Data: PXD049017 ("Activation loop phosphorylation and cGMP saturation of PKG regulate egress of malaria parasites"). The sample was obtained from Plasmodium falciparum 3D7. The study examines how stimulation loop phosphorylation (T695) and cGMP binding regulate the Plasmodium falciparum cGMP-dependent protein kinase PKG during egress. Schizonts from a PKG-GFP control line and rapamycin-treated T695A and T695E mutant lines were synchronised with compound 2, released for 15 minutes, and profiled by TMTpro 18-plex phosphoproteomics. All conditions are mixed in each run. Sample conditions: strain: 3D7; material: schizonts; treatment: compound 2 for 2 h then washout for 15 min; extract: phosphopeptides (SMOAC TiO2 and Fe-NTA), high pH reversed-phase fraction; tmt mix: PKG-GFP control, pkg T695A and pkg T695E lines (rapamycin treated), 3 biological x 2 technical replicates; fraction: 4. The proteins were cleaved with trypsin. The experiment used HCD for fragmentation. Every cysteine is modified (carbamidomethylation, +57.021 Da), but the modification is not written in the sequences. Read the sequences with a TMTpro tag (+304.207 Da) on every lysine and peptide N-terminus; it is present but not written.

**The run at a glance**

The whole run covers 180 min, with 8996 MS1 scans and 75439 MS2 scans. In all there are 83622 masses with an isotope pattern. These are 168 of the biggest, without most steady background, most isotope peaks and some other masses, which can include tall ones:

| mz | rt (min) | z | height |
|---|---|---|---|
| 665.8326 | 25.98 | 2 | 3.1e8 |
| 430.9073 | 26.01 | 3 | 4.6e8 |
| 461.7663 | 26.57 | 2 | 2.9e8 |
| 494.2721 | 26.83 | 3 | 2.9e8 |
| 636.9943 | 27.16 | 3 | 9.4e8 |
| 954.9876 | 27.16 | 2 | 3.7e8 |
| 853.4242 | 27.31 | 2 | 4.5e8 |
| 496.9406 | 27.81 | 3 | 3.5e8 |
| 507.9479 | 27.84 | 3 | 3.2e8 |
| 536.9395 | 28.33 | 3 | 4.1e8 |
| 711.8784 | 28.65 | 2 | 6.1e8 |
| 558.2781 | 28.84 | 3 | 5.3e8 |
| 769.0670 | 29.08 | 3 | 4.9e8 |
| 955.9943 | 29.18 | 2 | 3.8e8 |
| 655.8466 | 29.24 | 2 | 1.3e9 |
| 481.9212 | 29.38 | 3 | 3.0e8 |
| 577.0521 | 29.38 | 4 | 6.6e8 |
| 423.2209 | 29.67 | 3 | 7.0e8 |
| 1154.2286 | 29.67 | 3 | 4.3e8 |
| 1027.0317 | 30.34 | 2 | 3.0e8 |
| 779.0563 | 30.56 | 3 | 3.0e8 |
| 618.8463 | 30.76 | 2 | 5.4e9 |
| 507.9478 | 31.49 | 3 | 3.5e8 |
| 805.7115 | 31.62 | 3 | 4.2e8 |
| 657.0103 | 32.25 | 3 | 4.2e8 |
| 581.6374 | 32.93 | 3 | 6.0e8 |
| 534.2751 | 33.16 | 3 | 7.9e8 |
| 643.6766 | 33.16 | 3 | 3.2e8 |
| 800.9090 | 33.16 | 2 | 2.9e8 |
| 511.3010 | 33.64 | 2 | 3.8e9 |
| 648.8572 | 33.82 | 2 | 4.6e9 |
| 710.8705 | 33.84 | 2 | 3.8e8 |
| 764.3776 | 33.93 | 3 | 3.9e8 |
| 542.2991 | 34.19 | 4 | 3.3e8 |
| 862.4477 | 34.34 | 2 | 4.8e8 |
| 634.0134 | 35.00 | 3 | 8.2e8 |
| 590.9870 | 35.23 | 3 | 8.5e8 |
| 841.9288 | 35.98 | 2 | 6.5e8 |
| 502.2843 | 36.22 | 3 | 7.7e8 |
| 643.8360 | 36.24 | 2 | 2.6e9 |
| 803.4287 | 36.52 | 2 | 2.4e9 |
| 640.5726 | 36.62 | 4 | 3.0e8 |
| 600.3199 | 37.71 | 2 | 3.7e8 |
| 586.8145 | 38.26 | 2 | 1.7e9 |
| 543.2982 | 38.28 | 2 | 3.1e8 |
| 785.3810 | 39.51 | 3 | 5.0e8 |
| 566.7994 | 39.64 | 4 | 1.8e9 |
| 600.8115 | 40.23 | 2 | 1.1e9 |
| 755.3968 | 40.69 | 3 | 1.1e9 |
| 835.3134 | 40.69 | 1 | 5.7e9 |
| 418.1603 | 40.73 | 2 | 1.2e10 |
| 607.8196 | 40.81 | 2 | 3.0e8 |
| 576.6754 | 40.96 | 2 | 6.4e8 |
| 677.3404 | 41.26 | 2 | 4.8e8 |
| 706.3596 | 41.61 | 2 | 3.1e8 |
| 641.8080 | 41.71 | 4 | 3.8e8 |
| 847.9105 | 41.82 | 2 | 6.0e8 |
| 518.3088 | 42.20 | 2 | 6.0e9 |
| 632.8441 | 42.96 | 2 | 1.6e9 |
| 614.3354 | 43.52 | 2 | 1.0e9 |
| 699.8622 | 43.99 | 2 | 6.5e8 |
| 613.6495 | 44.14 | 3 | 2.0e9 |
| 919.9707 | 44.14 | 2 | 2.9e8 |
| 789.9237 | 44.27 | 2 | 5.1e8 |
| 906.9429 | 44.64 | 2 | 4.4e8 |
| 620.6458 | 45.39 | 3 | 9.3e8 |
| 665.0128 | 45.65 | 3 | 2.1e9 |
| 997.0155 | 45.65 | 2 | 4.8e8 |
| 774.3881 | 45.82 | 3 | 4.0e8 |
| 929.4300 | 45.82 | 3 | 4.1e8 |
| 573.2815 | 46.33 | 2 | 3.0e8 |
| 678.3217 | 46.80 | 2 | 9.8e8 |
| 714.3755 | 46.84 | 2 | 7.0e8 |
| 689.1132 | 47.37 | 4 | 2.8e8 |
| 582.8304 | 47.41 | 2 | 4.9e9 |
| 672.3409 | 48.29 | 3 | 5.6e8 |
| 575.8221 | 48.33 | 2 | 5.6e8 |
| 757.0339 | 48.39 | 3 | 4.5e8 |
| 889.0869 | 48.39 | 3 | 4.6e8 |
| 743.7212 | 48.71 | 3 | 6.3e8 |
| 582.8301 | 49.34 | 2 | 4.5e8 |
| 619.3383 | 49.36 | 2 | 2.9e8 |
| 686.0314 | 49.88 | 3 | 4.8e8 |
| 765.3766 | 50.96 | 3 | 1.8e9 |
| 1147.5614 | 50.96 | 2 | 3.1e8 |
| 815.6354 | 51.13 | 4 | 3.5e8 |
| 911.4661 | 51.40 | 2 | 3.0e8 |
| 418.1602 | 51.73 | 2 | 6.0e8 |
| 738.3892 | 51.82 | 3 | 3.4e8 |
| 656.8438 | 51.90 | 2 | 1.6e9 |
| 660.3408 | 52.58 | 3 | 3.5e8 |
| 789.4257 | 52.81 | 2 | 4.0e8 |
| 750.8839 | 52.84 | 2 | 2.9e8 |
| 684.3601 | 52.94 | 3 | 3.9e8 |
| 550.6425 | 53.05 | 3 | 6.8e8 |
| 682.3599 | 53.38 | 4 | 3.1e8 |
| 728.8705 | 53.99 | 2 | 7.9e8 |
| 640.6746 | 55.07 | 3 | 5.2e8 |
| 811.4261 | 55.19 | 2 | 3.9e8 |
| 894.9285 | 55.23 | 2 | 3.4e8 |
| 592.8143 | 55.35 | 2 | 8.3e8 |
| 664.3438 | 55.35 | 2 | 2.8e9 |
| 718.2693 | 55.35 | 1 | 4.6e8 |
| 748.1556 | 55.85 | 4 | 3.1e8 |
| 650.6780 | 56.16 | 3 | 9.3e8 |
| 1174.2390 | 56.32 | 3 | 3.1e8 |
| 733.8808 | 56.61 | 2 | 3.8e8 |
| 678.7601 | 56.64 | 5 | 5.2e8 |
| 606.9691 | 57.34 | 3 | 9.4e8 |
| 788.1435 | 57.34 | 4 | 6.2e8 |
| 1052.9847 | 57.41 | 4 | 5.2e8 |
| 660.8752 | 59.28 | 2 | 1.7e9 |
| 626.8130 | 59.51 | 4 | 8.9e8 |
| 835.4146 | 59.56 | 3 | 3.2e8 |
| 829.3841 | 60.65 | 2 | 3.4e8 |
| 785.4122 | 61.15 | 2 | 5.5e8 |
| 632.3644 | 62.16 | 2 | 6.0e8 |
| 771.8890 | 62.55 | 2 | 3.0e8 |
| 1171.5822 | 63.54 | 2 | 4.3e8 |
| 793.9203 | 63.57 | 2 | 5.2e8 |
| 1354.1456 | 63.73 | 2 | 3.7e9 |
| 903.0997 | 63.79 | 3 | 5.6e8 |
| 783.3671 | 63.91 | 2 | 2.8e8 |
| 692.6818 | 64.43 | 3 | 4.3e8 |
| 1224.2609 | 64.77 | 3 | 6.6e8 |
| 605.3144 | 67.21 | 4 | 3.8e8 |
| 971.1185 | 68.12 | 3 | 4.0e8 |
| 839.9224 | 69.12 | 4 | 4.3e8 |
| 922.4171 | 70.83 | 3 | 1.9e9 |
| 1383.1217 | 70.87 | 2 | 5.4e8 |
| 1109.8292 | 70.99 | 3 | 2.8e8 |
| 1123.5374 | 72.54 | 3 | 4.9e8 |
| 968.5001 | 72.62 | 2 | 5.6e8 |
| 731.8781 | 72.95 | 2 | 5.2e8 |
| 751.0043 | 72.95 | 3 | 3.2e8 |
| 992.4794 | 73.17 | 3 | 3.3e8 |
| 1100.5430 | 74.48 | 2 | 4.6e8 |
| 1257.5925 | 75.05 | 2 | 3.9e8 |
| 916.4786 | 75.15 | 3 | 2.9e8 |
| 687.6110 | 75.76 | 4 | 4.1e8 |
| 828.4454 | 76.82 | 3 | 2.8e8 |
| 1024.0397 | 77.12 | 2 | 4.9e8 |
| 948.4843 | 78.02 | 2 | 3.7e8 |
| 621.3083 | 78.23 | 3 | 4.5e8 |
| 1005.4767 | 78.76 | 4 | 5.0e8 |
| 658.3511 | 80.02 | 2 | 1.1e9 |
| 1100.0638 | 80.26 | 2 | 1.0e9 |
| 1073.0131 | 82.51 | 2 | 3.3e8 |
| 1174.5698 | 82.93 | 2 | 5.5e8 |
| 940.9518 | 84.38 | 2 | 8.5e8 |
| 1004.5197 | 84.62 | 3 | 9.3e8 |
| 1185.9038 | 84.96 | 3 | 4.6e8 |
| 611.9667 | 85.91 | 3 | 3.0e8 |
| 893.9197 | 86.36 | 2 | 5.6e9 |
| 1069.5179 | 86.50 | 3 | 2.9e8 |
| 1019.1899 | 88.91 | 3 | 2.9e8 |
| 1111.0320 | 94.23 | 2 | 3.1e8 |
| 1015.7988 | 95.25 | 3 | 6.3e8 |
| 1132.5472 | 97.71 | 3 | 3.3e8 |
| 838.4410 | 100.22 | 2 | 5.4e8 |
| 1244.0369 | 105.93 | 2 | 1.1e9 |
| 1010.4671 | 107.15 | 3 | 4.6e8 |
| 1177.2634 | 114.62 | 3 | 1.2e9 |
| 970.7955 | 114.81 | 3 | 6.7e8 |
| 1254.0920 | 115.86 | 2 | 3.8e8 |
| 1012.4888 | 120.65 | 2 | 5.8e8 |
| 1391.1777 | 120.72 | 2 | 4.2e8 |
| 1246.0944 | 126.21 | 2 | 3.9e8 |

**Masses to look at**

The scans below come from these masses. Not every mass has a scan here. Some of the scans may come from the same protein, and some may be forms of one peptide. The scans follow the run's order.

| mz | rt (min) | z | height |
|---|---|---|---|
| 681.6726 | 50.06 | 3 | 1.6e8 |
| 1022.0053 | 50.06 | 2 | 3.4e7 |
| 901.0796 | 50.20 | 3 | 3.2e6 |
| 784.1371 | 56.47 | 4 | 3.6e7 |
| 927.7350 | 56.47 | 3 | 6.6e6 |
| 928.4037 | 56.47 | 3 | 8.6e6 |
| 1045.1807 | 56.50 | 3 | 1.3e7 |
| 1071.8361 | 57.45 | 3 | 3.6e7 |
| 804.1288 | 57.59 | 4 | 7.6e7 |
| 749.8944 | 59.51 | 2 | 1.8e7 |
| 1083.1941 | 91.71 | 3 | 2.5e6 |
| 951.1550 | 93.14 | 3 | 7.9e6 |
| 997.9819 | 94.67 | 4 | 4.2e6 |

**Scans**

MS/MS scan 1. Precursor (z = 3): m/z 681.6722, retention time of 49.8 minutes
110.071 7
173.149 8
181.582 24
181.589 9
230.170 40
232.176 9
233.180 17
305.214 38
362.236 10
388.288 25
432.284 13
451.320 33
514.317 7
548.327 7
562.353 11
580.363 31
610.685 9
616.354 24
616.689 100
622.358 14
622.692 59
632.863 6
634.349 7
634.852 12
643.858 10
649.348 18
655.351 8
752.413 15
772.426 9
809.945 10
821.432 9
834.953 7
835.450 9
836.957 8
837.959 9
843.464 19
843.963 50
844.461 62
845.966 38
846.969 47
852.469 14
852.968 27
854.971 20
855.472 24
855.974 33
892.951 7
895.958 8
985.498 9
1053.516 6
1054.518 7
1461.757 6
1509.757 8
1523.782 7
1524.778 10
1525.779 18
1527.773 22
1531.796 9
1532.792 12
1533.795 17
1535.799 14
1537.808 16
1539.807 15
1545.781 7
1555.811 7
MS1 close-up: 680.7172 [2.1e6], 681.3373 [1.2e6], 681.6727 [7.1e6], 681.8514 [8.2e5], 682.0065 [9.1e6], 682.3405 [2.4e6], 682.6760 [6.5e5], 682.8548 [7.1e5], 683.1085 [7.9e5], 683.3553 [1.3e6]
Plausible peptides:
1. GKS[+79.9663]YS[+79.9663]GDEK: moderate
2. GKS[+79.9663]Y[+79.9663]SGDEK: very low
The fragments leave the site open.
Protein: Trophozoite exported protein 1 (TEX1, Q6LFN2)
Assigned peaks for the first candidate:
110.071 7 ?
173.149 8 ?
181.582 24 ?
181.589 9 ?
230.170 40 ?
232.176 9 ?
233.180 17 ?
305.214 38 tag ion
362.236 10 b1
388.288 25 ?
432.284 13 b3-H3PO4++
451.320 33 y1
514.317 7 ?
548.327 7 ?
562.353 11 y2-H2O
580.363 31 y2
610.685 9 ?
616.354 24 ?
616.689 100 ?
622.358 14 ?
622.692 59 ?
632.863 6 ?
634.349 7 ?
634.852 12 ?
643.858 10 ?
649.348 18 ?
655.351 8 ?
752.413 15 y4
772.426 9 ?
809.945 10 ?
821.432 9 y5-H3PO4
834.953 7 ?
835.450 9 ?
836.957 8 ?
837.959 9 ?
843.464 19 ?
843.963 50 ?
844.461 62 ?
845.966 38 ?
846.969 47 ?
852.469 14 ?
852.968 27 ?
854.971 20 ?
855.472 24 ?
855.974 33 ?
892.951 7 ?
895.958 8 ?
985.498 9 ?
1053.516 6 ?
1054.518 7 ?
1461.757 6 ?
1509.757 8 ?
1523.782 7 ?
1524.778 10 ?
1525.779 18 ?
1527.773 22 ?
1531.796 9 ?
1532.792 12 ?
1533.795 17 ?
1535.799 14 ?
1537.808 16 ?
1539.807 15 ?
1545.781 7 ?
1555.811 7 ?

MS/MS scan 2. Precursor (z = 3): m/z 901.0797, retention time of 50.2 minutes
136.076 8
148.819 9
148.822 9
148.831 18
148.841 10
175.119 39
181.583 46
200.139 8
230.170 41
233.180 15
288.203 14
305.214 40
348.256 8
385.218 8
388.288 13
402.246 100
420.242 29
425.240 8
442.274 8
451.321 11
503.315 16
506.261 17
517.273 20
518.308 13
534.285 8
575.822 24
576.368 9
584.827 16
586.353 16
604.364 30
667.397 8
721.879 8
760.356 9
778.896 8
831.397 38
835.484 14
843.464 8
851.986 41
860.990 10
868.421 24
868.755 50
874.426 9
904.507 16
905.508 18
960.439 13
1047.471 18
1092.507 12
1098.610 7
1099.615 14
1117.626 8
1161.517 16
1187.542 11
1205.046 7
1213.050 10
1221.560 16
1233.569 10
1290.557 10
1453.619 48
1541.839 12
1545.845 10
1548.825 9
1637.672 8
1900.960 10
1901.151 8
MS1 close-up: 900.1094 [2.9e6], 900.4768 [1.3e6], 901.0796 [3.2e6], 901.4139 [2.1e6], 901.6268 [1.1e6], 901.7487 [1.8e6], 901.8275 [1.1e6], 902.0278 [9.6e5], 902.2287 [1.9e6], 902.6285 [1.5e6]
Plausible peptides:
1. DNKS[+79.9663]DYENSEANEDNIR: very high
Protein: DNA-directed RNA polymerases I, II, and III subunit RPABC2, putative (PF3D7_0303300, O77315)
Assigned peaks:
136.076 8 immonium Y
148.819 9 ?
148.822 9 ?
148.831 18 ?
148.841 10 ?
175.119 39 y1
181.583 46 ?
200.139 8 ?
230.170 41 ?
233.180 15 ?
288.203 14 y2
305.214 40 tag ion
348.256 8 ?
385.218 8 y3-NH3
388.288 13 ?
402.246 100 y3
420.242 29 b1
425.240 8 ?
442.274 8 ?
451.321 11 ?
503.315 16 ?
506.261 17 ?
517.273 20 y4
518.308 13 b4-H3PO4++
534.285 8 b2
575.822 24 b5-H3PO4++
576.368 9 ?
584.827 16 ?
586.353 16 ?
604.364 30 ?
667.397 8 ?
721.879 8 b7-H3PO4++
760.356 9 y6
778.896 8 b8-H3PO4++
831.397 38 y7
835.484 14 ?
843.464 8 ?
851.986 41 ?
860.990 10 ?
868.421 24 parent-H3PO4+++
868.755 50 parent-H3PO4+++ 13C
874.426 9 ?
904.507 16 ?
905.508 18 ?
960.439 13 y8
1047.471 18 y9
1092.507 12 y16-H3PO4++
1098.610 7 ?
1099.615 14 ?
1117.626 8 ?
1161.517 16 y10
1187.542 11 ?
1205.046 7 ?
1213.050 10 ?
1221.560 16 ?
1233.569 10 ?
1290.557 10 y11
1453.619 48 y12
1541.839 12 ?
1545.845 10 ?
1548.825 9 ?
1637.672 8 y14-H3PO4
1900.960 10 ?
1901.151 8 ?

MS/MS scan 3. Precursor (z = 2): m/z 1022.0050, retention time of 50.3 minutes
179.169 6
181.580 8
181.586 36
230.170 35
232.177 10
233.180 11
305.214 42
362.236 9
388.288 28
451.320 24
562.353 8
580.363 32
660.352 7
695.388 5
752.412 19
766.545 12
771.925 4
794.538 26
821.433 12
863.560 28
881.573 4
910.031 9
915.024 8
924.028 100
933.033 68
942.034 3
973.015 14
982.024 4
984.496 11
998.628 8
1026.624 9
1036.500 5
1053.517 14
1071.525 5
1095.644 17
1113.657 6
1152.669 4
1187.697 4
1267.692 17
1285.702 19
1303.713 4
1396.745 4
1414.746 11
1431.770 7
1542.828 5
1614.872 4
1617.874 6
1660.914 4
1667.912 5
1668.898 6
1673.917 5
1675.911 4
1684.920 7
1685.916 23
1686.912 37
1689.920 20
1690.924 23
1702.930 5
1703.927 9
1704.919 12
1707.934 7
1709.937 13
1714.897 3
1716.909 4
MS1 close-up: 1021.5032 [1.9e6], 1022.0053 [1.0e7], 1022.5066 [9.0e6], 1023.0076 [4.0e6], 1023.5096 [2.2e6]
Plausible peptides:
1. GKS[+79.9663]YS[+79.9663]GDEK: very high
Protein: Trophozoite exported protein 1 (TEX1, Q6LFN2)
Assigned peaks:
179.169 6 ?
181.580 8 ?
181.586 36 ?
230.170 35 ?
232.177 10 ?
233.180 11 ?
305.214 42 tag ion
362.236 9 b1
388.288 28 ?
451.320 24 y1
562.353 8 y2-H2O
580.363 32 y2
660.352 7 ?
695.388 5 y3
752.412 19 y4
766.545 12 a2
771.925 4 ?
794.538 26 b2
821.433 12 y5-H3PO4
863.560 28 b3-H3PO4
881.573 4 ?
910.031 9 ?
915.024 8 ?
924.028 100 ?
933.033 68 ?
942.034 3 ?
973.015 14 parent-H3PO4++
982.024 4 ?
984.496 11 y6-H3PO4
998.628 8 ?
1026.624 9 b4-H3PO4
1036.500 5 ?
1053.517 14 ?
1071.525 5 ?
1095.644 17 ?
1113.657 6 ?
1152.669 4 ?
1187.697 4 ?
1267.692 17 ?
1285.702 19 ?
1303.713 4 ?
1396.745 4 ?
1414.746 11 ?
1431.770 7 ?
1542.828 5 ?
1614.872 4 ?
1617.874 6 ?
1660.914 4 ?
1667.912 5 ?
1668.898 6 ?
1673.917 5 ?
1675.911 4 ?
1684.920 7 ?
1685.916 23 ?
1686.912 37 ?
1689.920 20 ?
1690.924 23 ?
1702.930 5 ?
1703.927 9 ?
1704.919 12 ?
1707.934 7 ?
1709.937 13 ?
1714.897 3 ?
1716.909 4 ?

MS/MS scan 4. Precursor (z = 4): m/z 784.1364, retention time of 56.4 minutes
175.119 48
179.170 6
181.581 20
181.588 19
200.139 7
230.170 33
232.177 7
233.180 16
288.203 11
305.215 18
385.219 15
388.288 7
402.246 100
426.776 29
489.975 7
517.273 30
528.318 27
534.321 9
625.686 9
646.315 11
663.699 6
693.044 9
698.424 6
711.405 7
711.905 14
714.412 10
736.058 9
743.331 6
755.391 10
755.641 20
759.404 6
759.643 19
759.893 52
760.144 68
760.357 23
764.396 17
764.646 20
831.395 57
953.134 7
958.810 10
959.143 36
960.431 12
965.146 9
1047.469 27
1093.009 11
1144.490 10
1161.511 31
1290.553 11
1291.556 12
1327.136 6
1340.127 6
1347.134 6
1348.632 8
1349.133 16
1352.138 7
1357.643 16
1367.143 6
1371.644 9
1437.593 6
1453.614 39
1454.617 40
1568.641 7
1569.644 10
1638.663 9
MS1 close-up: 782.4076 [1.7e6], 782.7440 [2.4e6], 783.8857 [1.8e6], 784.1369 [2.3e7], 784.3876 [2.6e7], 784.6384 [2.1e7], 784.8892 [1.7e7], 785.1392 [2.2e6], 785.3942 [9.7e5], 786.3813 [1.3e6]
Relative to scan 2, this peptide measures about 432.30 Da heavier. Recurring here: that scan's y4, y6, y7, y8, y9, y10, y11 and y12.
Plausible peptides:
1. KDNKS[+79.9663]DYENSEANEDNIR: very high
Protein: DNA-directed RNA polymerases I, II, and III subunit RPABC2, putative (PF3D7_0303300, O77315)
Assigned peaks:
175.119 48 y1
179.170 6 ?
181.581 20 ?
181.588 19 ?
200.139 7 ?
230.170 33 ?
232.177 7 ?
233.180 16 ?
288.203 11 y2
305.215 18 tag ion
385.219 15 y3-NH3
388.288 7 ?
402.246 100 y3
426.776 29 b2++
489.975 7 ?
517.273 30 y4
528.318 27 ?
534.321 9 ?
625.686 9 ?
646.315 11 y5
663.699 6 ?
693.044 9 ?
698.424 6 ?
711.405 7 ?
711.905 14 ?
714.412 10 ?
736.058 9 ?
743.331 6 y6-NH3
755.391 10 ?
755.641 20 ?
759.404 6 ?
759.643 19 parent-H3PO4++++
759.893 52 parent-H3PO4++++ 13C
760.144 68 parent-H3PO4++++ 13C2
760.357 23 y6
764.396 17 ?
764.646 20 ?
831.395 57 y7
953.134 7 ?
958.810 10 ?
959.143 36 ?
960.431 12 y8
965.146 9 ?
1047.469 27 y9
1093.009 11 ?
1144.490 10 y10-NH3
1161.511 31 y10
1290.553 11 y11
1291.556 12 y11 13C
1327.136 6 ?
1340.127 6 ?
1347.134 6 ?
1348.632 8 ?
1349.133 16 ?
1352.138 7 ?
1357.643 16 b15-H2O++
1367.143 6 ?
1371.644 9 ?
1437.593 6 ?
1453.614 39 y12
1454.617 40 y12 13C
1568.641 7 y13
1569.644 10 y13 13C
1638.663 9 ?

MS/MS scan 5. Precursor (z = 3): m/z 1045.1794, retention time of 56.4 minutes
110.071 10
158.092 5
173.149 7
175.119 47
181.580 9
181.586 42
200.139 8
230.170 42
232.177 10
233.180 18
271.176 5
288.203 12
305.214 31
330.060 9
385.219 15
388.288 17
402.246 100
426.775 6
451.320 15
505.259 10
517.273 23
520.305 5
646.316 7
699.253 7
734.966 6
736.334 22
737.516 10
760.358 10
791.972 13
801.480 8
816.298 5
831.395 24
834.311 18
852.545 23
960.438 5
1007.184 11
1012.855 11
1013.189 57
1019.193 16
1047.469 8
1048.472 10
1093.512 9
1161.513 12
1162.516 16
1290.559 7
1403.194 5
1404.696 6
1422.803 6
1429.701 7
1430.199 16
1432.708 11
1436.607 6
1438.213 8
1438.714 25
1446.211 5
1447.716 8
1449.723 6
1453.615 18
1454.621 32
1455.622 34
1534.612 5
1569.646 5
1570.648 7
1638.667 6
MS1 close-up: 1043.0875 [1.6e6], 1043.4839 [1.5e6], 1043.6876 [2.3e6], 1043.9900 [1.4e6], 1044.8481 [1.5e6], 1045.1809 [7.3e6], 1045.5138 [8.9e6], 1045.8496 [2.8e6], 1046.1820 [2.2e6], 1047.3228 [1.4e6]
Same neutral mass as scan 4, at another charge and at about the same time. The peaks in common include scan 4's y5, y6, y7, y8, y9, y10, y11 and y12.
Plausible peptides:
1. KDNKS[+79.9663]DYENSEANEDNIR: very high
Protein: DNA-directed RNA polymerases I, II, and III subunit RPABC2, putative (PF3D7_0303300, O77315)
Assigned peaks:
110.071 10 ?
158.092 5 y1-NH3
173.149 7 ?
175.119 47 y1
181.580 9 ?
181.586 42 ?
200.139 8 ?
230.170 42 ?
232.177 10 ?
233.180 18 ?
271.176 5 y2-NH3
288.203 12 y2
305.214 31 tag ion
330.060 9 ?
385.219 15 y3-NH3
388.288 17 ?
402.246 100 y3
426.775 6 b2++
451.320 15 ?
505.259 10 ?
517.273 23 y4
520.305 5 ?
646.316 7 y5
699.253 7 ?
734.966 6 ?
736.334 22 ?
737.516 10 b1
760.358 10 y6
791.972 13 b6-H3PO4++
801.480 8 ?
816.298 5 ?
831.395 24 y7
834.311 18 ?
852.545 23 b2
960.438 5 y8
1007.184 11 ?
1012.855 11 ?
1013.189 57 ?
1019.193 16 ?
1047.469 8 y9
1048.472 10 y9 13C
1093.512 9 ?
1161.513 12 y10
1162.516 16 y10 13C
1290.559 7 y11
1403.194 5 ?
1404.696 6 ?
1422.803 6 ?
1429.701 7 ?
1430.199 16 ?
1432.708 11 ?
1436.607 6 ?
1438.213 8 ?
1438.714 25 ?
1446.211 5 ?
1447.716 8 ?
1449.723 6 ?
1453.615 18 y12
1454.621 32 y12 13C
1455.622 34 y12 13C2
1534.612 5 ?
1569.646 5 ?
1570.648 7 ?
1638.667 6 ?

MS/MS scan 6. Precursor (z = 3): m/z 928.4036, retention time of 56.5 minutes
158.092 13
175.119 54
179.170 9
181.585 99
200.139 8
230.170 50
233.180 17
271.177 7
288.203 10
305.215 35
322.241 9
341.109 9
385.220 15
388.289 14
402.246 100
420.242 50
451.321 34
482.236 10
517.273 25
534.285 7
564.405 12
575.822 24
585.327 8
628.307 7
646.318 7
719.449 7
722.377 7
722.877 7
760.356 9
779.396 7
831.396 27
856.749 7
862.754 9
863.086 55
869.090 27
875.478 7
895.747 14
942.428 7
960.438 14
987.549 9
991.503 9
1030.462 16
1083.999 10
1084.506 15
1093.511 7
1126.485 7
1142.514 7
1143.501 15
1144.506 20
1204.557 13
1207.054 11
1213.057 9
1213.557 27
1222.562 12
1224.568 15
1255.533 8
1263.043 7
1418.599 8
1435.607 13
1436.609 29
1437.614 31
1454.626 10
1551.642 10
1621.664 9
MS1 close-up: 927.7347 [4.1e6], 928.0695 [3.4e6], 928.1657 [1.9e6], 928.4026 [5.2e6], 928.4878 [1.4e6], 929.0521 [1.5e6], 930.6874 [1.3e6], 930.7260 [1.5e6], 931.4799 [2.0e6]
Plausible peptides:
1. DNKS[+79.9663]DYENS[+79.9663]EANEDNIR at M+2: very high
Protein: DNA-directed RNA polymerases I, II, and III subunit RPABC2, putative (PF3D7_0303300, O77315)
Assigned peaks:
158.092 13 y1-NH3
175.119 54 y1
179.170 9 ?
181.585 99 ?
200.139 8 ?
230.170 50 ?
233.180 17 ?
271.177 7 y2-NH3
288.203 10 y2
305.215 35 tag ion
322.241 9 ?
341.109 9 ?
385.220 15 y3-NH3
388.289 14 ?
402.246 100 y3
420.242 50 b1
451.321 34 ?
482.236 10 ?
517.273 25 y4
534.285 7 b2
564.405 12 ?
575.822 24 b5-H3PO4++
585.327 8 ?
628.307 7 y5-H2O
646.318 7 y5
719.449 7 ?
722.377 7 ?
722.877 7 ?
760.356 9 y6
779.396 7 ?
831.396 27 y7
856.749 7 ?
862.754 9 ?
863.086 55 ?
869.090 27 ?
875.478 7 ?
895.747 14 ?
942.428 7 y8-H2O
960.438 14 y8
987.549 9 ?
991.503 9 ?
1030.462 16 ?
1083.999 10 ?
1084.506 15 ?
1093.511 7 ?
1126.485 7 ?
1142.514 7 ?
1143.501 15 y10-H3PO4
1144.506 20 y10-H3PO4 13C
1204.557 13 ?
1207.054 11 ?
1213.057 9 ?
1213.557 27 ?
1222.562 12 ?
1224.568 15 ?
1255.533 8 ?
1263.043 7 ?
1418.599 8 ?
1435.607 13 y12-H3PO4
1436.609 29 y12-H3PO4 13C
1437.614 31 y12-H3PO4 13C2
1454.626 10 ?
1551.642 10 ?
1621.664 9 ?

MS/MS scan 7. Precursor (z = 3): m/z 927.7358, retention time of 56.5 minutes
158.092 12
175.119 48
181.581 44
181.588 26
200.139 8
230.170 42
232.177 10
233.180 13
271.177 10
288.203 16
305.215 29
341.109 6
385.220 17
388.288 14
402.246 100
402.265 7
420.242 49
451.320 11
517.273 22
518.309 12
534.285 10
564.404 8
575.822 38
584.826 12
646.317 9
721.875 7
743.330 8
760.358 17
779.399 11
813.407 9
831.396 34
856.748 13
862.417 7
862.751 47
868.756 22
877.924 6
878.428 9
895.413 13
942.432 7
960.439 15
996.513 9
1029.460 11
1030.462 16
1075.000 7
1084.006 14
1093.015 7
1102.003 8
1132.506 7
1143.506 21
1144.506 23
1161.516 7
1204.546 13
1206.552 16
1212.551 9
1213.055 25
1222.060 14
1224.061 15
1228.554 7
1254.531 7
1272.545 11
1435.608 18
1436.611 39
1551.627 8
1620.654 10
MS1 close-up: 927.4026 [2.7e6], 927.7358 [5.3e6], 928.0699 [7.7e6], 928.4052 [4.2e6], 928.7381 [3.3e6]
Against scan 2, this peptide measures about 79.97 Da heavier. Recurring here: scan 2's b2, y1, y2, y3, y4, y6, y7 and y8.
Plausible peptides:
1. DNKS[+79.9663]DYENS[+79.9663]EANEDNIR: very high
Protein: DNA-directed RNA polymerases I, II, and III subunit RPABC2, putative (PF3D7_0303300, O77315)
Assigned peaks:
158.092 12 y1-NH3
175.119 48 y1
181.581 44 ?
181.588 26 ?
200.139 8 ?
230.170 42 ?
232.177 10 ?
233.180 13 ?
271.177 10 y2-NH3
288.203 16 y2
305.215 29 tag ion
341.109 6 ?
385.220 17 y3-NH3
388.288 14 ?
402.246 100 y3
402.265 7 ?
420.242 49 b1
451.320 11 ?
517.273 22 y4
518.309 12 b4-H3PO4++
534.285 10 b2
564.404 8 ?
575.822 38 b5-H3PO4++
584.826 12 ?
646.317 9 y5
721.875 7 b7-H3PO4++
743.330 8 y6-NH3
760.358 17 y6
779.399 11 ?
813.407 9 ?
831.396 34 y7
856.748 13 ?
862.417 7 ?
862.751 47 ?
868.756 22 ?
877.924 6 ?
878.428 9 ?
895.413 13 ?
942.432 7 y8-H2O
960.439 15 y8
996.513 9 ?
1029.460 11 y9-H3PO4
1030.462 16 ?
1075.000 7 ?
1084.006 14 ?
1093.015 7 ?
1102.003 8 ?
1132.506 7 ?
1143.506 21 y10-H3PO4
1144.506 23 y10-H3PO4 13C
1161.516 7 ?
1204.546 13 ?
1206.552 16 ?
1212.551 9 ?
1213.055 25 ?
1222.060 14 ?
1224.061 15 ?
1228.554 7 ?
1254.531 7 ?
1272.545 11 y11-H3PO4
1435.608 18 y12-H3PO4
1436.611 39 ?
1551.627 8 ?
1620.654 10 ?

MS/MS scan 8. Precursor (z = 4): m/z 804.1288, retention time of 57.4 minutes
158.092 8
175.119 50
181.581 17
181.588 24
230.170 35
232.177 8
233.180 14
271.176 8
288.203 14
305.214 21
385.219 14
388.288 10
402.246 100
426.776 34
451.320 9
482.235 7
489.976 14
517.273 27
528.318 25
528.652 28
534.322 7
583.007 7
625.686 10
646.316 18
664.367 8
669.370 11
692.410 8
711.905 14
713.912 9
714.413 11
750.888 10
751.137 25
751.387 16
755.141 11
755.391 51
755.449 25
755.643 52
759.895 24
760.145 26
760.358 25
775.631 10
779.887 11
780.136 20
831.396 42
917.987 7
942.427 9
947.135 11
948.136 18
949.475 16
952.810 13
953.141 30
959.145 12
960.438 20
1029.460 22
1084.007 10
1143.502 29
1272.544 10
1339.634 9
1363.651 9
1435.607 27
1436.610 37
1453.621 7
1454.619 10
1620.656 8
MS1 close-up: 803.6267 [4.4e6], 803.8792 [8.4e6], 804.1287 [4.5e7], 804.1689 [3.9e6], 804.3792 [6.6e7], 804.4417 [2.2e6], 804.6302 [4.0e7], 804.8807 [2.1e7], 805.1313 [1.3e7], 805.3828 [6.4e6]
Compared with scan 4, the neutral mass is about 79.97 Da heavier. Shared peaks include that scan's y1, y2, y3, y4, y5, y6, y7 and y8.
Plausible peptides:
1. KDNKS[+79.9663]DYENS[+79.9663]EANEDNIR: very high
Protein: DNA-directed RNA polymerases I, II, and III subunit RPABC2, putative (PF3D7_0303300, O77315)
Assigned peaks:
158.092 8 y1-NH3
175.119 50 y1
181.581 17 ?
181.588 24 ?
230.170 35 ?
232.177 8 ?
233.180 14 ?
271.176 8 y2-NH3
288.203 14 y2
305.214 21 tag ion
385.219 14 y3-NH3
388.288 10 ?
402.246 100 y3
426.776 34 b2++
451.320 9 ?
482.235 7 ?
489.976 14 ?
517.273 27 y4
528.318 25 ?
528.652 28 ?
534.322 7 ?
583.007 7 ?
625.686 10 ?
646.316 18 y5
664.367 8 ?
669.370 11 ?
692.410 8 ?
711.905 14 ?
713.912 9 ?
714.413 11 ?
750.888 10 ?
751.137 25 ?
751.387 16 ?
755.141 11 ?
755.391 51 ?
755.449 25 ?
755.643 52 ?
759.895 24 ?
760.145 26 ?
760.358 25 y6
775.631 10 ?
779.887 11 ?
780.136 20 ?
831.396 42 y7
917.987 7 ?
942.427 9 y8-H2O
947.135 11 ?
948.136 18 ?
949.475 16 ?
952.810 13 ?
953.141 30 ?
959.145 12 ?
960.438 20 y8
1029.460 22 y9-H3PO4
1084.007 10 ?
1143.502 29 y10-H3PO4
1272.544 10 y11-H3PO4
1339.634 9 ?
1363.651 9 ?
1435.607 27 y12-H3PO4
1436.610 37 y12-H3PO4 13C
1453.621 7 ?
1454.619 10 ?
1620.656 8 ?

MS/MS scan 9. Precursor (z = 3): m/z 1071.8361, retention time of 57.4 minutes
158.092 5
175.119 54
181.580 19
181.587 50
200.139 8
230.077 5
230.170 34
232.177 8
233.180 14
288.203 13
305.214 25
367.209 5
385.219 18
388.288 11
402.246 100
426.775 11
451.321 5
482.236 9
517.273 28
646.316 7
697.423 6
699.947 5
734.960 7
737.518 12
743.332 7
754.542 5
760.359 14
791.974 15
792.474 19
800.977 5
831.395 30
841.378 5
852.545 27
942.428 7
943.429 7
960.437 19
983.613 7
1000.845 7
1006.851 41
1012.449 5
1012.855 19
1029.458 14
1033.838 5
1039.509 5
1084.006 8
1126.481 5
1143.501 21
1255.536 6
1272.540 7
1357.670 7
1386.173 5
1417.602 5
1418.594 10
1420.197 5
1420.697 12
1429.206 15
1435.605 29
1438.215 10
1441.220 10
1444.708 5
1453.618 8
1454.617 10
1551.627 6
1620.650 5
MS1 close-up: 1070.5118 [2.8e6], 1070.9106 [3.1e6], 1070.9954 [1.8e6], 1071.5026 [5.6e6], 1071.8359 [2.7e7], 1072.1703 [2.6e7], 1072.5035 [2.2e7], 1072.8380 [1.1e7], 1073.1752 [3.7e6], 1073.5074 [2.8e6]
The same neutral mass as scan 8, in a different charge state and at about the same time. The peaks in common include scan 8's y1, y2, y3, y4, y5, y6, y7 and y8.
Plausible peptides:
1. KDNKS[+79.9663]DYENS[+79.9663]EANEDNIR: very high
Protein: DNA-directed RNA polymerases I, II, and III subunit RPABC2, putative (PF3D7_0303300, O77315)
Assigned peaks:
158.092 5 y1-NH3
175.119 54 y1
181.580 19 ?
181.587 50 ?
200.139 8 ?
230.077 5 int DN
230.170 34 ?
232.177 8 ?
233.180 14 ?
288.203 13 y2
305.214 25 tag ion
367.209 5 ?
385.219 18 y3-NH3
388.288 11 ?
402.246 100 y3
426.775 11 b2++
451.321 5 ?
482.236 9 ?
517.273 28 y4
646.316 7 y5
697.423 6 ?
699.947 5 b4++
734.960 7 ?
737.518 12 b1
743.332 7 y6-NH3
754.542 5 ?
760.359 14 y6
791.974 15 b6-H3PO4++
792.474 19 b6-H3PO4++ 13C
800.977 5 ?
831.395 30 y7
841.378 5 ?
852.545 27 b2
942.428 7 y8-H2O
943.429 7 y8-H2O 13C
960.437 19 y8
983.613 7 ?
1000.845 7 ?
1006.851 41 ?
1012.449 5 ?
1012.855 19 ?
1029.458 14 y9-H3PO4
1033.838 5 ?
1039.509 5 ?
1084.006 8 ?
1126.481 5 ?
1143.501 21 y10-H3PO4
1255.536 6 ?
1272.540 7 y11-H3PO4
1357.670 7 ?
1386.173 5 ?
1417.602 5 ?
1418.594 10 ?
1420.197 5 ?
1420.697 12 ?
1429.206 15 ?
1435.605 29 y12-H3PO4
1438.215 10 ?
1441.220 10 ?
1444.708 5 ?
1453.618 8 ?
1454.617 10 ?
1551.627 6 ?
1620.650 5 ?

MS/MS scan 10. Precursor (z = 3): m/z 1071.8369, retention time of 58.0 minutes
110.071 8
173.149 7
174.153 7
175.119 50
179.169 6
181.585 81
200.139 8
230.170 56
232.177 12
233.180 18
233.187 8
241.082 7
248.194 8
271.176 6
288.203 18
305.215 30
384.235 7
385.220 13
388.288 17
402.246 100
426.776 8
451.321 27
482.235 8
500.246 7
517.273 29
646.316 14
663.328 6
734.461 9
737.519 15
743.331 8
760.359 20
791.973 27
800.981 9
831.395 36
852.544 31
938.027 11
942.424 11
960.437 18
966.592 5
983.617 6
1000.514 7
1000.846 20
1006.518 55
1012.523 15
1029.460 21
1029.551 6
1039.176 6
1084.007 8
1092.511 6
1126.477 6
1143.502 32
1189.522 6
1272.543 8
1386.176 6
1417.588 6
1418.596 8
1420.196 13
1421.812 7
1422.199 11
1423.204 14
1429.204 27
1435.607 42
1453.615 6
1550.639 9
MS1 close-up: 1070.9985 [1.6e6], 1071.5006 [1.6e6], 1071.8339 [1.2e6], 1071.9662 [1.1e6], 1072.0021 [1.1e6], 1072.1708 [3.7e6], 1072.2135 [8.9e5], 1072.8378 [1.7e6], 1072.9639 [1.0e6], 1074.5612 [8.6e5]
Same precursor as scan 9. Shared peaks include scan 9's y1, y2, y3, y4, y5, y6, y7 and y8.
Plausible peptides:
1. KDNKS[+79.9663]DYENS[+79.9663]EANEDNIR: very high
Protein: DNA-directed RNA polymerases I, II, and III subunit RPABC2, putative (PF3D7_0303300, O77315)
Assigned peaks:
110.071 8 ?
173.149 7 ?
174.153 7 ?
175.119 50 y1
179.169 6 ?
181.585 81 ?
200.139 8 ?
230.170 56 ?
232.177 12 ?
233.180 18 ?
233.187 8 ?
241.082 7 ?
248.194 8 ?
271.176 6 y2-NH3
288.203 18 y2
305.215 30 tag ion
384.235 7 y3-H2O
385.220 13 y3-NH3
388.288 17 ?
402.246 100 y3
426.776 8 b2++
451.321 27 ?
482.235 8 ?
500.246 7 y4-NH3
517.273 29 y4
646.316 14 y5
663.328 6 ?
734.461 9 b5-H3PO4++
737.519 15 b1
743.331 8 y6-NH3
760.359 20 y6
791.973 27 b6-H3PO4++
800.981 9 ?
831.395 36 y7
852.544 31 b2
938.027 11 b8-H3PO4++
942.424 11 y8-H2O
960.437 18 y8
966.592 5 b3
983.617 6 ?
1000.514 7 ?
1000.846 20 ?
1006.518 55 ?
1012.523 15 ?
1029.460 21 y9-H3PO4
1029.551 6 ?
1039.176 6 parent-H3PO4+++
1084.007 8 ?
1092.511 6 ?
1126.477 6 ?
1143.502 32 y10-H3PO4
1189.522 6 ?
1272.543 8 y11-H3PO4
1386.176 6 ?
1417.588 6 ?
1418.596 8 ?
1420.196 13 ?
1421.812 7 ?
1422.199 11 ?
1423.204 14 ?
1429.204 27 ?
1435.607 42 y12-H3PO4
1453.615 6 ?
1550.639 9 y13-H3PO4

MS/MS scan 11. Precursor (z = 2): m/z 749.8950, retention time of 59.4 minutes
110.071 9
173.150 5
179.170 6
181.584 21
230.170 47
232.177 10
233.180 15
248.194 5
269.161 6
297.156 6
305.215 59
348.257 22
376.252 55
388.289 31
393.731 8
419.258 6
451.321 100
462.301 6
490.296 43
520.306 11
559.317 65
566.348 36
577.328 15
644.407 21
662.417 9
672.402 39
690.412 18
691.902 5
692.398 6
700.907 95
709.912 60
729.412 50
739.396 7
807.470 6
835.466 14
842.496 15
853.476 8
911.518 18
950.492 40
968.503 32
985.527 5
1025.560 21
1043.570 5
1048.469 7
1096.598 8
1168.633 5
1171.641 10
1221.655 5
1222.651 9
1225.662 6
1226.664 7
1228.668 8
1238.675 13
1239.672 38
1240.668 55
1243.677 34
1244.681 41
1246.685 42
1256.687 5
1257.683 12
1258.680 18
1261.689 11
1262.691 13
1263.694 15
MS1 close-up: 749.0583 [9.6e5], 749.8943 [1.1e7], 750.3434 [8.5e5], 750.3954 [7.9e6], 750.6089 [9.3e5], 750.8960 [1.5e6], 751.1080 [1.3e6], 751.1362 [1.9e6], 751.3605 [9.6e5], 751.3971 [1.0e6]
Plausible peptides:
1. ANS[+79.9663]IYDK: very high
Protein: Inner membrane complex suture component, putative (PF3D7_1341500, A0A5K1K8W3)
Assigned peaks:
110.071 9 ?
173.150 5 ?
179.170 6 ?
181.584 21 ?
230.170 47 ?
232.177 10 ?
233.180 15 ?
248.194 5 ?
269.161 6 ?
297.156 6 ?
305.215 59 tag ion
348.257 22 a1
376.252 55 b1
388.289 31 ?
393.731 8 ?
419.258 6 ?
451.321 100 y1
462.301 6 a2
490.296 43 b2
520.306 11 ?
559.317 65 b3-H3PO4
566.348 36 y2
577.328 15 ?
644.407 21 ?
662.417 9 ?
672.402 39 b4-H3PO4
690.412 18 ?
691.902 5 ?
692.398 6 ?
700.907 95 parent-H3PO4++
709.912 60 ?
729.412 50 y3
739.396 7 ?
807.470 6 ?
835.466 14 b5-H3PO4
842.496 15 y4
853.476 8 ?
911.518 18 y5-H3PO4
950.492 40 b6-H3PO4
968.503 32 ?
985.527 5 ?
1025.560 21 y6-H3PO4
1043.570 5 ?
1048.469 7 b6
1096.598 8 ?
1168.633 5 ?
1171.641 10 ?
1221.655 5 ?
1222.651 9 ?
1225.662 6 ?
1226.664 7 ?
1228.668 8 ?
1238.675 13 ?
1239.672 38 ?
1240.668 55 ?
1243.677 34 ?
1244.681 41 ?
1246.685 42 ?
1256.687 5 ?
1257.683 12 ?
1258.680 18 ?
1261.689 11 ?
1262.691 13 ?
1263.694 15 ?

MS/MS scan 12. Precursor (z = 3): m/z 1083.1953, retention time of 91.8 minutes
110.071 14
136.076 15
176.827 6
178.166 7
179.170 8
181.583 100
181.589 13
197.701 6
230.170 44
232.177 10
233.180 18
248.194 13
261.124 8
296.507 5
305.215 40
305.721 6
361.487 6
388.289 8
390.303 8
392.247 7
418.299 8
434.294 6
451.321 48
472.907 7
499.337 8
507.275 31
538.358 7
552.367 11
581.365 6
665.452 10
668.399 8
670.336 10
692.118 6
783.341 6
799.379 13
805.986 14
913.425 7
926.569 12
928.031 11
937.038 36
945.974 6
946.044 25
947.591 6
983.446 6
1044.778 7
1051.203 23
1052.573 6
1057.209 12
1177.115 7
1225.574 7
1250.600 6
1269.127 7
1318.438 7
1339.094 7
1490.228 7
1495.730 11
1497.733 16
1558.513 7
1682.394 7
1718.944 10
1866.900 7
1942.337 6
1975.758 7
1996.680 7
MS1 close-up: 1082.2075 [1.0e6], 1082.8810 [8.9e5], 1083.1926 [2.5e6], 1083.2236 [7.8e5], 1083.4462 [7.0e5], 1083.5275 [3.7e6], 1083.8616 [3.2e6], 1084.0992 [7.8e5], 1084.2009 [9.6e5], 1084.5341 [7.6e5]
Plausible peptides:
1. SDYENS[+79.9663]EANEDNIRITSPYLTK: low
2. SDYENSEANEDNIRITS[+79.9663]PYLTK: very low
3. SDYENSEANEDNIRITSPY[+79.9663]LTK: very low
The fragments leave the site open.
Protein: DNA-directed RNA polymerases I, II, and III subunit RPABC2, putative (PF3D7_0303300, O77315)
Assigned peaks for the first candidate:
110.071 14 ?
136.076 15 immonium Y
176.827 6 ?
178.166 7 ?
179.170 8 ?
181.583 100 ?
181.589 13 ?
197.701 6 ?
230.170 44 ?
232.177 10 ?
233.180 18 ?
248.194 13 ?
261.124 8 ?
296.507 5 ?
305.215 40 tag ion
305.721 6 ?
361.487 6 ?
388.289 8 ?
390.303 8 ?
392.247 7 b1
418.299 8 ?
434.294 6 y1-NH3
451.321 48 y1
472.907 7 ?
499.337 8 ?
507.275 31 b2
538.358 7 ?
552.367 11 y2
581.365 6 ?
665.452 10 y3
668.399 8 ?
670.336 10 b3
692.118 6 ?
783.341 6 ?
799.379 13 b4
805.986 14 ?
913.425 7 b5
926.569 12 ?
928.031 11 ?
937.038 36 ?
945.974 6 ?
946.044 25 ?
947.591 6 ?
983.446 6 ?
1044.778 7 ?
1051.203 23 ?
1052.573 6 ?
1057.209 12 ?
1177.115 7 ?
1225.574 7 ?
1250.600 6 ?
1269.127 7 ?
1318.438 7 ?
1339.094 7 ?
1490.228 7 ?
1495.730 11 ?
1497.733 16 ?
1558.513 7 ?
1682.394 7 ?
1718.944 10 ?
1866.900 7 ?
1942.337 6 ?
1975.758 7 ?
1996.680 7 ?

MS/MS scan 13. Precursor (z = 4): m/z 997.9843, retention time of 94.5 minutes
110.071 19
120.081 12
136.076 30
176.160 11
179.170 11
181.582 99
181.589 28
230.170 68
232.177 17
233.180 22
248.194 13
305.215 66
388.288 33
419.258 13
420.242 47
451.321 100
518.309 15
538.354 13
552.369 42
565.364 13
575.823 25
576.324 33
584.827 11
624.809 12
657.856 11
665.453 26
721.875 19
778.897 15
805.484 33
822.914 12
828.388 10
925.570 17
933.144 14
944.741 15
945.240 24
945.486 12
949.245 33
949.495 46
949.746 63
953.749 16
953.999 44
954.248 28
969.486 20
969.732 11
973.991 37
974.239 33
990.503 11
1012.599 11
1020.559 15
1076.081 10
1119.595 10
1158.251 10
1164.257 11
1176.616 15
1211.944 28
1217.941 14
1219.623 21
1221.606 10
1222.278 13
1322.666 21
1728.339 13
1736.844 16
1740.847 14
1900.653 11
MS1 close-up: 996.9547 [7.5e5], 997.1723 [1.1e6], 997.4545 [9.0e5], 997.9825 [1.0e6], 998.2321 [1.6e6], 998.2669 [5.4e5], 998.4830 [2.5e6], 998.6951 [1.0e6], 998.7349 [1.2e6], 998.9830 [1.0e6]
Plausible peptides:
1. DNKS[+79.9663]DYENS[+79.9663]EANEDNIRITSPYLTK: high
2. DNKS[+79.9663]DYENSEANEDNIRIT[+79.9663]SPYLTK: very low
The fragments leave the site open.
Protein: DNA-directed RNA polymerases I, II, and III subunit RPABC2, putative (PF3D7_0303300, O77315)
Assigned peaks for the first candidate:
110.071 19 ?
120.081 12 ?
136.076 30 immonium Y
176.160 11 ?
179.170 11 ?
181.582 99 ?
181.589 28 ?
230.170 68 ?
232.177 17 ?
233.180 22 ?
248.194 13 ?
305.215 66 tag ion
388.288 33 ?
419.258 13 ?
420.242 47 b1
451.321 100 y1
518.309 15 b4-H3PO4++
538.354 13 ?
552.369 42 y2
565.364 13 ?
575.823 25 b5-H3PO4++
576.324 33 b5-H3PO4++ 13C
584.827 11 ?
624.809 12 b5++
657.856 11 ?
665.453 26 y3
721.875 19 b7-H3PO4++
778.897 15 b8-H3PO4++
805.484 33 y11++
822.914 12 ?
828.388 10 ?
925.570 17 y5
933.144 14 ?
944.741 15 ?
945.240 24 ?
945.486 12 ?
949.245 33 ?
949.495 46 ?
949.746 63 ?
953.749 16 ?
953.999 44 ?
954.248 28 ?
969.486 20 ?
969.732 11 ?
973.991 37 ?
974.239 33 ?
990.503 11 ?
1012.599 11 y6
1020.559 15 ?
1076.081 10 ?
1119.595 10 ?
1158.251 10 ?
1164.257 11 ?
1176.616 15 ?
1211.944 28 ?
1217.941 14 ?
1219.623 21 ?
1221.606 10 ?
1222.278 13 ?
1322.666 21 ?
1728.339 13 ?
1736.844 16 ?
1740.847 14 ?
1900.653 11 ?

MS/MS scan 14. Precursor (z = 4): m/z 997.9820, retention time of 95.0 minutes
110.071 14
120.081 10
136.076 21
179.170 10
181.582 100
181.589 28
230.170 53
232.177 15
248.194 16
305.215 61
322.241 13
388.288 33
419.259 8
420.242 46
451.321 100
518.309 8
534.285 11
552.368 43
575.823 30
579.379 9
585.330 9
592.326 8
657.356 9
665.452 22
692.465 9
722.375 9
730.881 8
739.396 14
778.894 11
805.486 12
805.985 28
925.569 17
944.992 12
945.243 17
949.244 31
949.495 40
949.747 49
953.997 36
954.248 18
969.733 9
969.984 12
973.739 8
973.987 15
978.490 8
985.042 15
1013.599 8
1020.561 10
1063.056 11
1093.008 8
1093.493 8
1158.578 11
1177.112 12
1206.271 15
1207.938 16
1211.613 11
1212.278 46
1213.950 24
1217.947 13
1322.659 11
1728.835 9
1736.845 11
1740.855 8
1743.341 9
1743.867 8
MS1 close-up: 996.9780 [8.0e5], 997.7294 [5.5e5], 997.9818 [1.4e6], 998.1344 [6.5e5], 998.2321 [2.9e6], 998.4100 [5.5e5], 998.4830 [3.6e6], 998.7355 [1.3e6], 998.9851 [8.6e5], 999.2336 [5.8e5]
Same precursor as scan 13 and at about the same time. The peaks in common include that scan's b1, y1, y2, y3, y5 and y11++.
Plausible peptides:
1. DNKS[+79.9663]DYENS[+79.9663]EANEDNIRITSPYLTK: low
2. DNKS[+79.9663]DYENSEANEDNIRITS[+79.9663]PYLTK: very low
The fragments leave the site open.
Protein: DNA-directed RNA polymerases I, II, and III subunit RPABC2, putative (PF3D7_0303300, O77315)
Assigned peaks for the first candidate:
110.071 14 ?
120.081 10 ?
136.076 21 immonium Y
179.170 10 ?
181.582 100 ?
181.589 28 ?
230.170 53 ?
232.177 15 ?
248.194 16 ?
305.215 61 tag ion
322.241 13 ?
388.288 33 ?
419.259 8 ?
420.242 46 b1
451.321 100 y1
518.309 8 b4-H3PO4++
534.285 11 b2
552.368 43 y2
575.823 30 b5-H3PO4++
579.379 9 ?
585.330 9 ?
592.326 8 ?
657.356 9 b6-H3PO4++
665.452 22 y3
692.465 9 ?
722.375 9 ?
730.881 8 ?
739.396 14 ?
778.894 11 b8-H3PO4++
805.486 12 y11++
805.985 28 ?
925.569 17 y5
944.992 12 ?
945.243 17 ?
949.244 31 ?
949.495 40 ?
949.747 49 ?
953.997 36 ?
954.248 18 ?
969.733 9 ?
969.984 12 ?
973.739 8 ?
973.987 15 ?
978.490 8 ?
985.042 15 ?
1013.599 8 ?
1020.561 10 ?
1063.056 11 ?
1093.008 8 ?
1093.493 8 ?
1158.578 11 ?
1177.112 12 ?
1206.271 15 ?
1207.938 16 ?
1211.613 11 ?
1212.278 46 ?
1213.950 24 ?
1217.947 13 ?
1322.659 11 ?
1728.835 9 ?
1736.845 11 ?
1740.855 8 ?
1743.341 9 ?
1743.867 8 ?

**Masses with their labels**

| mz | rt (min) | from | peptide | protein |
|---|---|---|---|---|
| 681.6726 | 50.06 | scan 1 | GKS[+79.9663]YS[+79.9663]GDEK (site uncertain) | TEX1 |
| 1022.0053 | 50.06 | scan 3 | GKS[+79.9663]YS[+79.9663]GDEK | TEX1 |
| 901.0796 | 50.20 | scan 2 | DNKS[+79.9663]DYENSEANEDNIR | DNA-directed RNA polymerases I, II, and III subunit RPABC2, putative (O77315) |
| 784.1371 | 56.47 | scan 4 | KDNKS[+79.9663]DYENSEANEDNIR | DNA-directed RNA polymerases I, II, and III subunit RPABC2, putative (O77315) |
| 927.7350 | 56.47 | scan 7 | DNKS[+79.9663]DYENS[+79.9663]EANEDNIR | DNA-directed RNA polymerases I, II, and III subunit RPABC2, putative (O77315) |
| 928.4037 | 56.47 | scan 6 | DNKS[+79.9663]DYENS[+79.9663]EANEDNIR at M+2 | DNA-directed RNA polymerases I, II, and III subunit RPABC2, putative (O77315) |
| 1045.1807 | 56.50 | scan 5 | KDNKS[+79.9663]DYENSEANEDNIR | DNA-directed RNA polymerases I, II, and III subunit RPABC2, putative (O77315) |
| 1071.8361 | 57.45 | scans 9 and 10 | KDNKS[+79.9663]DYENS[+79.9663]EANEDNIR | DNA-directed RNA polymerases I, II, and III subunit RPABC2, putative (O77315) |
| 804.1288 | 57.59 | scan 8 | KDNKS[+79.9663]DYENS[+79.9663]EANEDNIR | DNA-directed RNA polymerases I, II, and III subunit RPABC2, putative (O77315) |
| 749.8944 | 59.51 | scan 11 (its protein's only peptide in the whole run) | ANS[+79.9663]IYDK | Inner membrane complex suture component, putative (A0A5K1K8W3) (rests on one peptide) |
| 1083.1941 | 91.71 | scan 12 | SDYENS[+79.9663]EANEDNIRITSPYLTK (site uncertain) | DNA-directed RNA polymerases I, II, and III subunit RPABC2, putative (O77315) |
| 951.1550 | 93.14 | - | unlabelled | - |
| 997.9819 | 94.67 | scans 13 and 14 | DNKS[+79.9663]DYENS[+79.9663]EANEDNIRITSPYLTK (site uncertain) | DNA-directed RNA polymerases I, II, and III subunit RPABC2, putative (O77315) |

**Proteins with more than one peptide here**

- Scans 2, 4, 5, 6, 7, 8, 9, 10, 12, 13 and 14: 4 peptides of DNA-directed RNA polymerases I, II, and III subunit RPABC2, putative (PF3D7_0303300, O77315). These scans cover residues 46-71 of its 153 residues.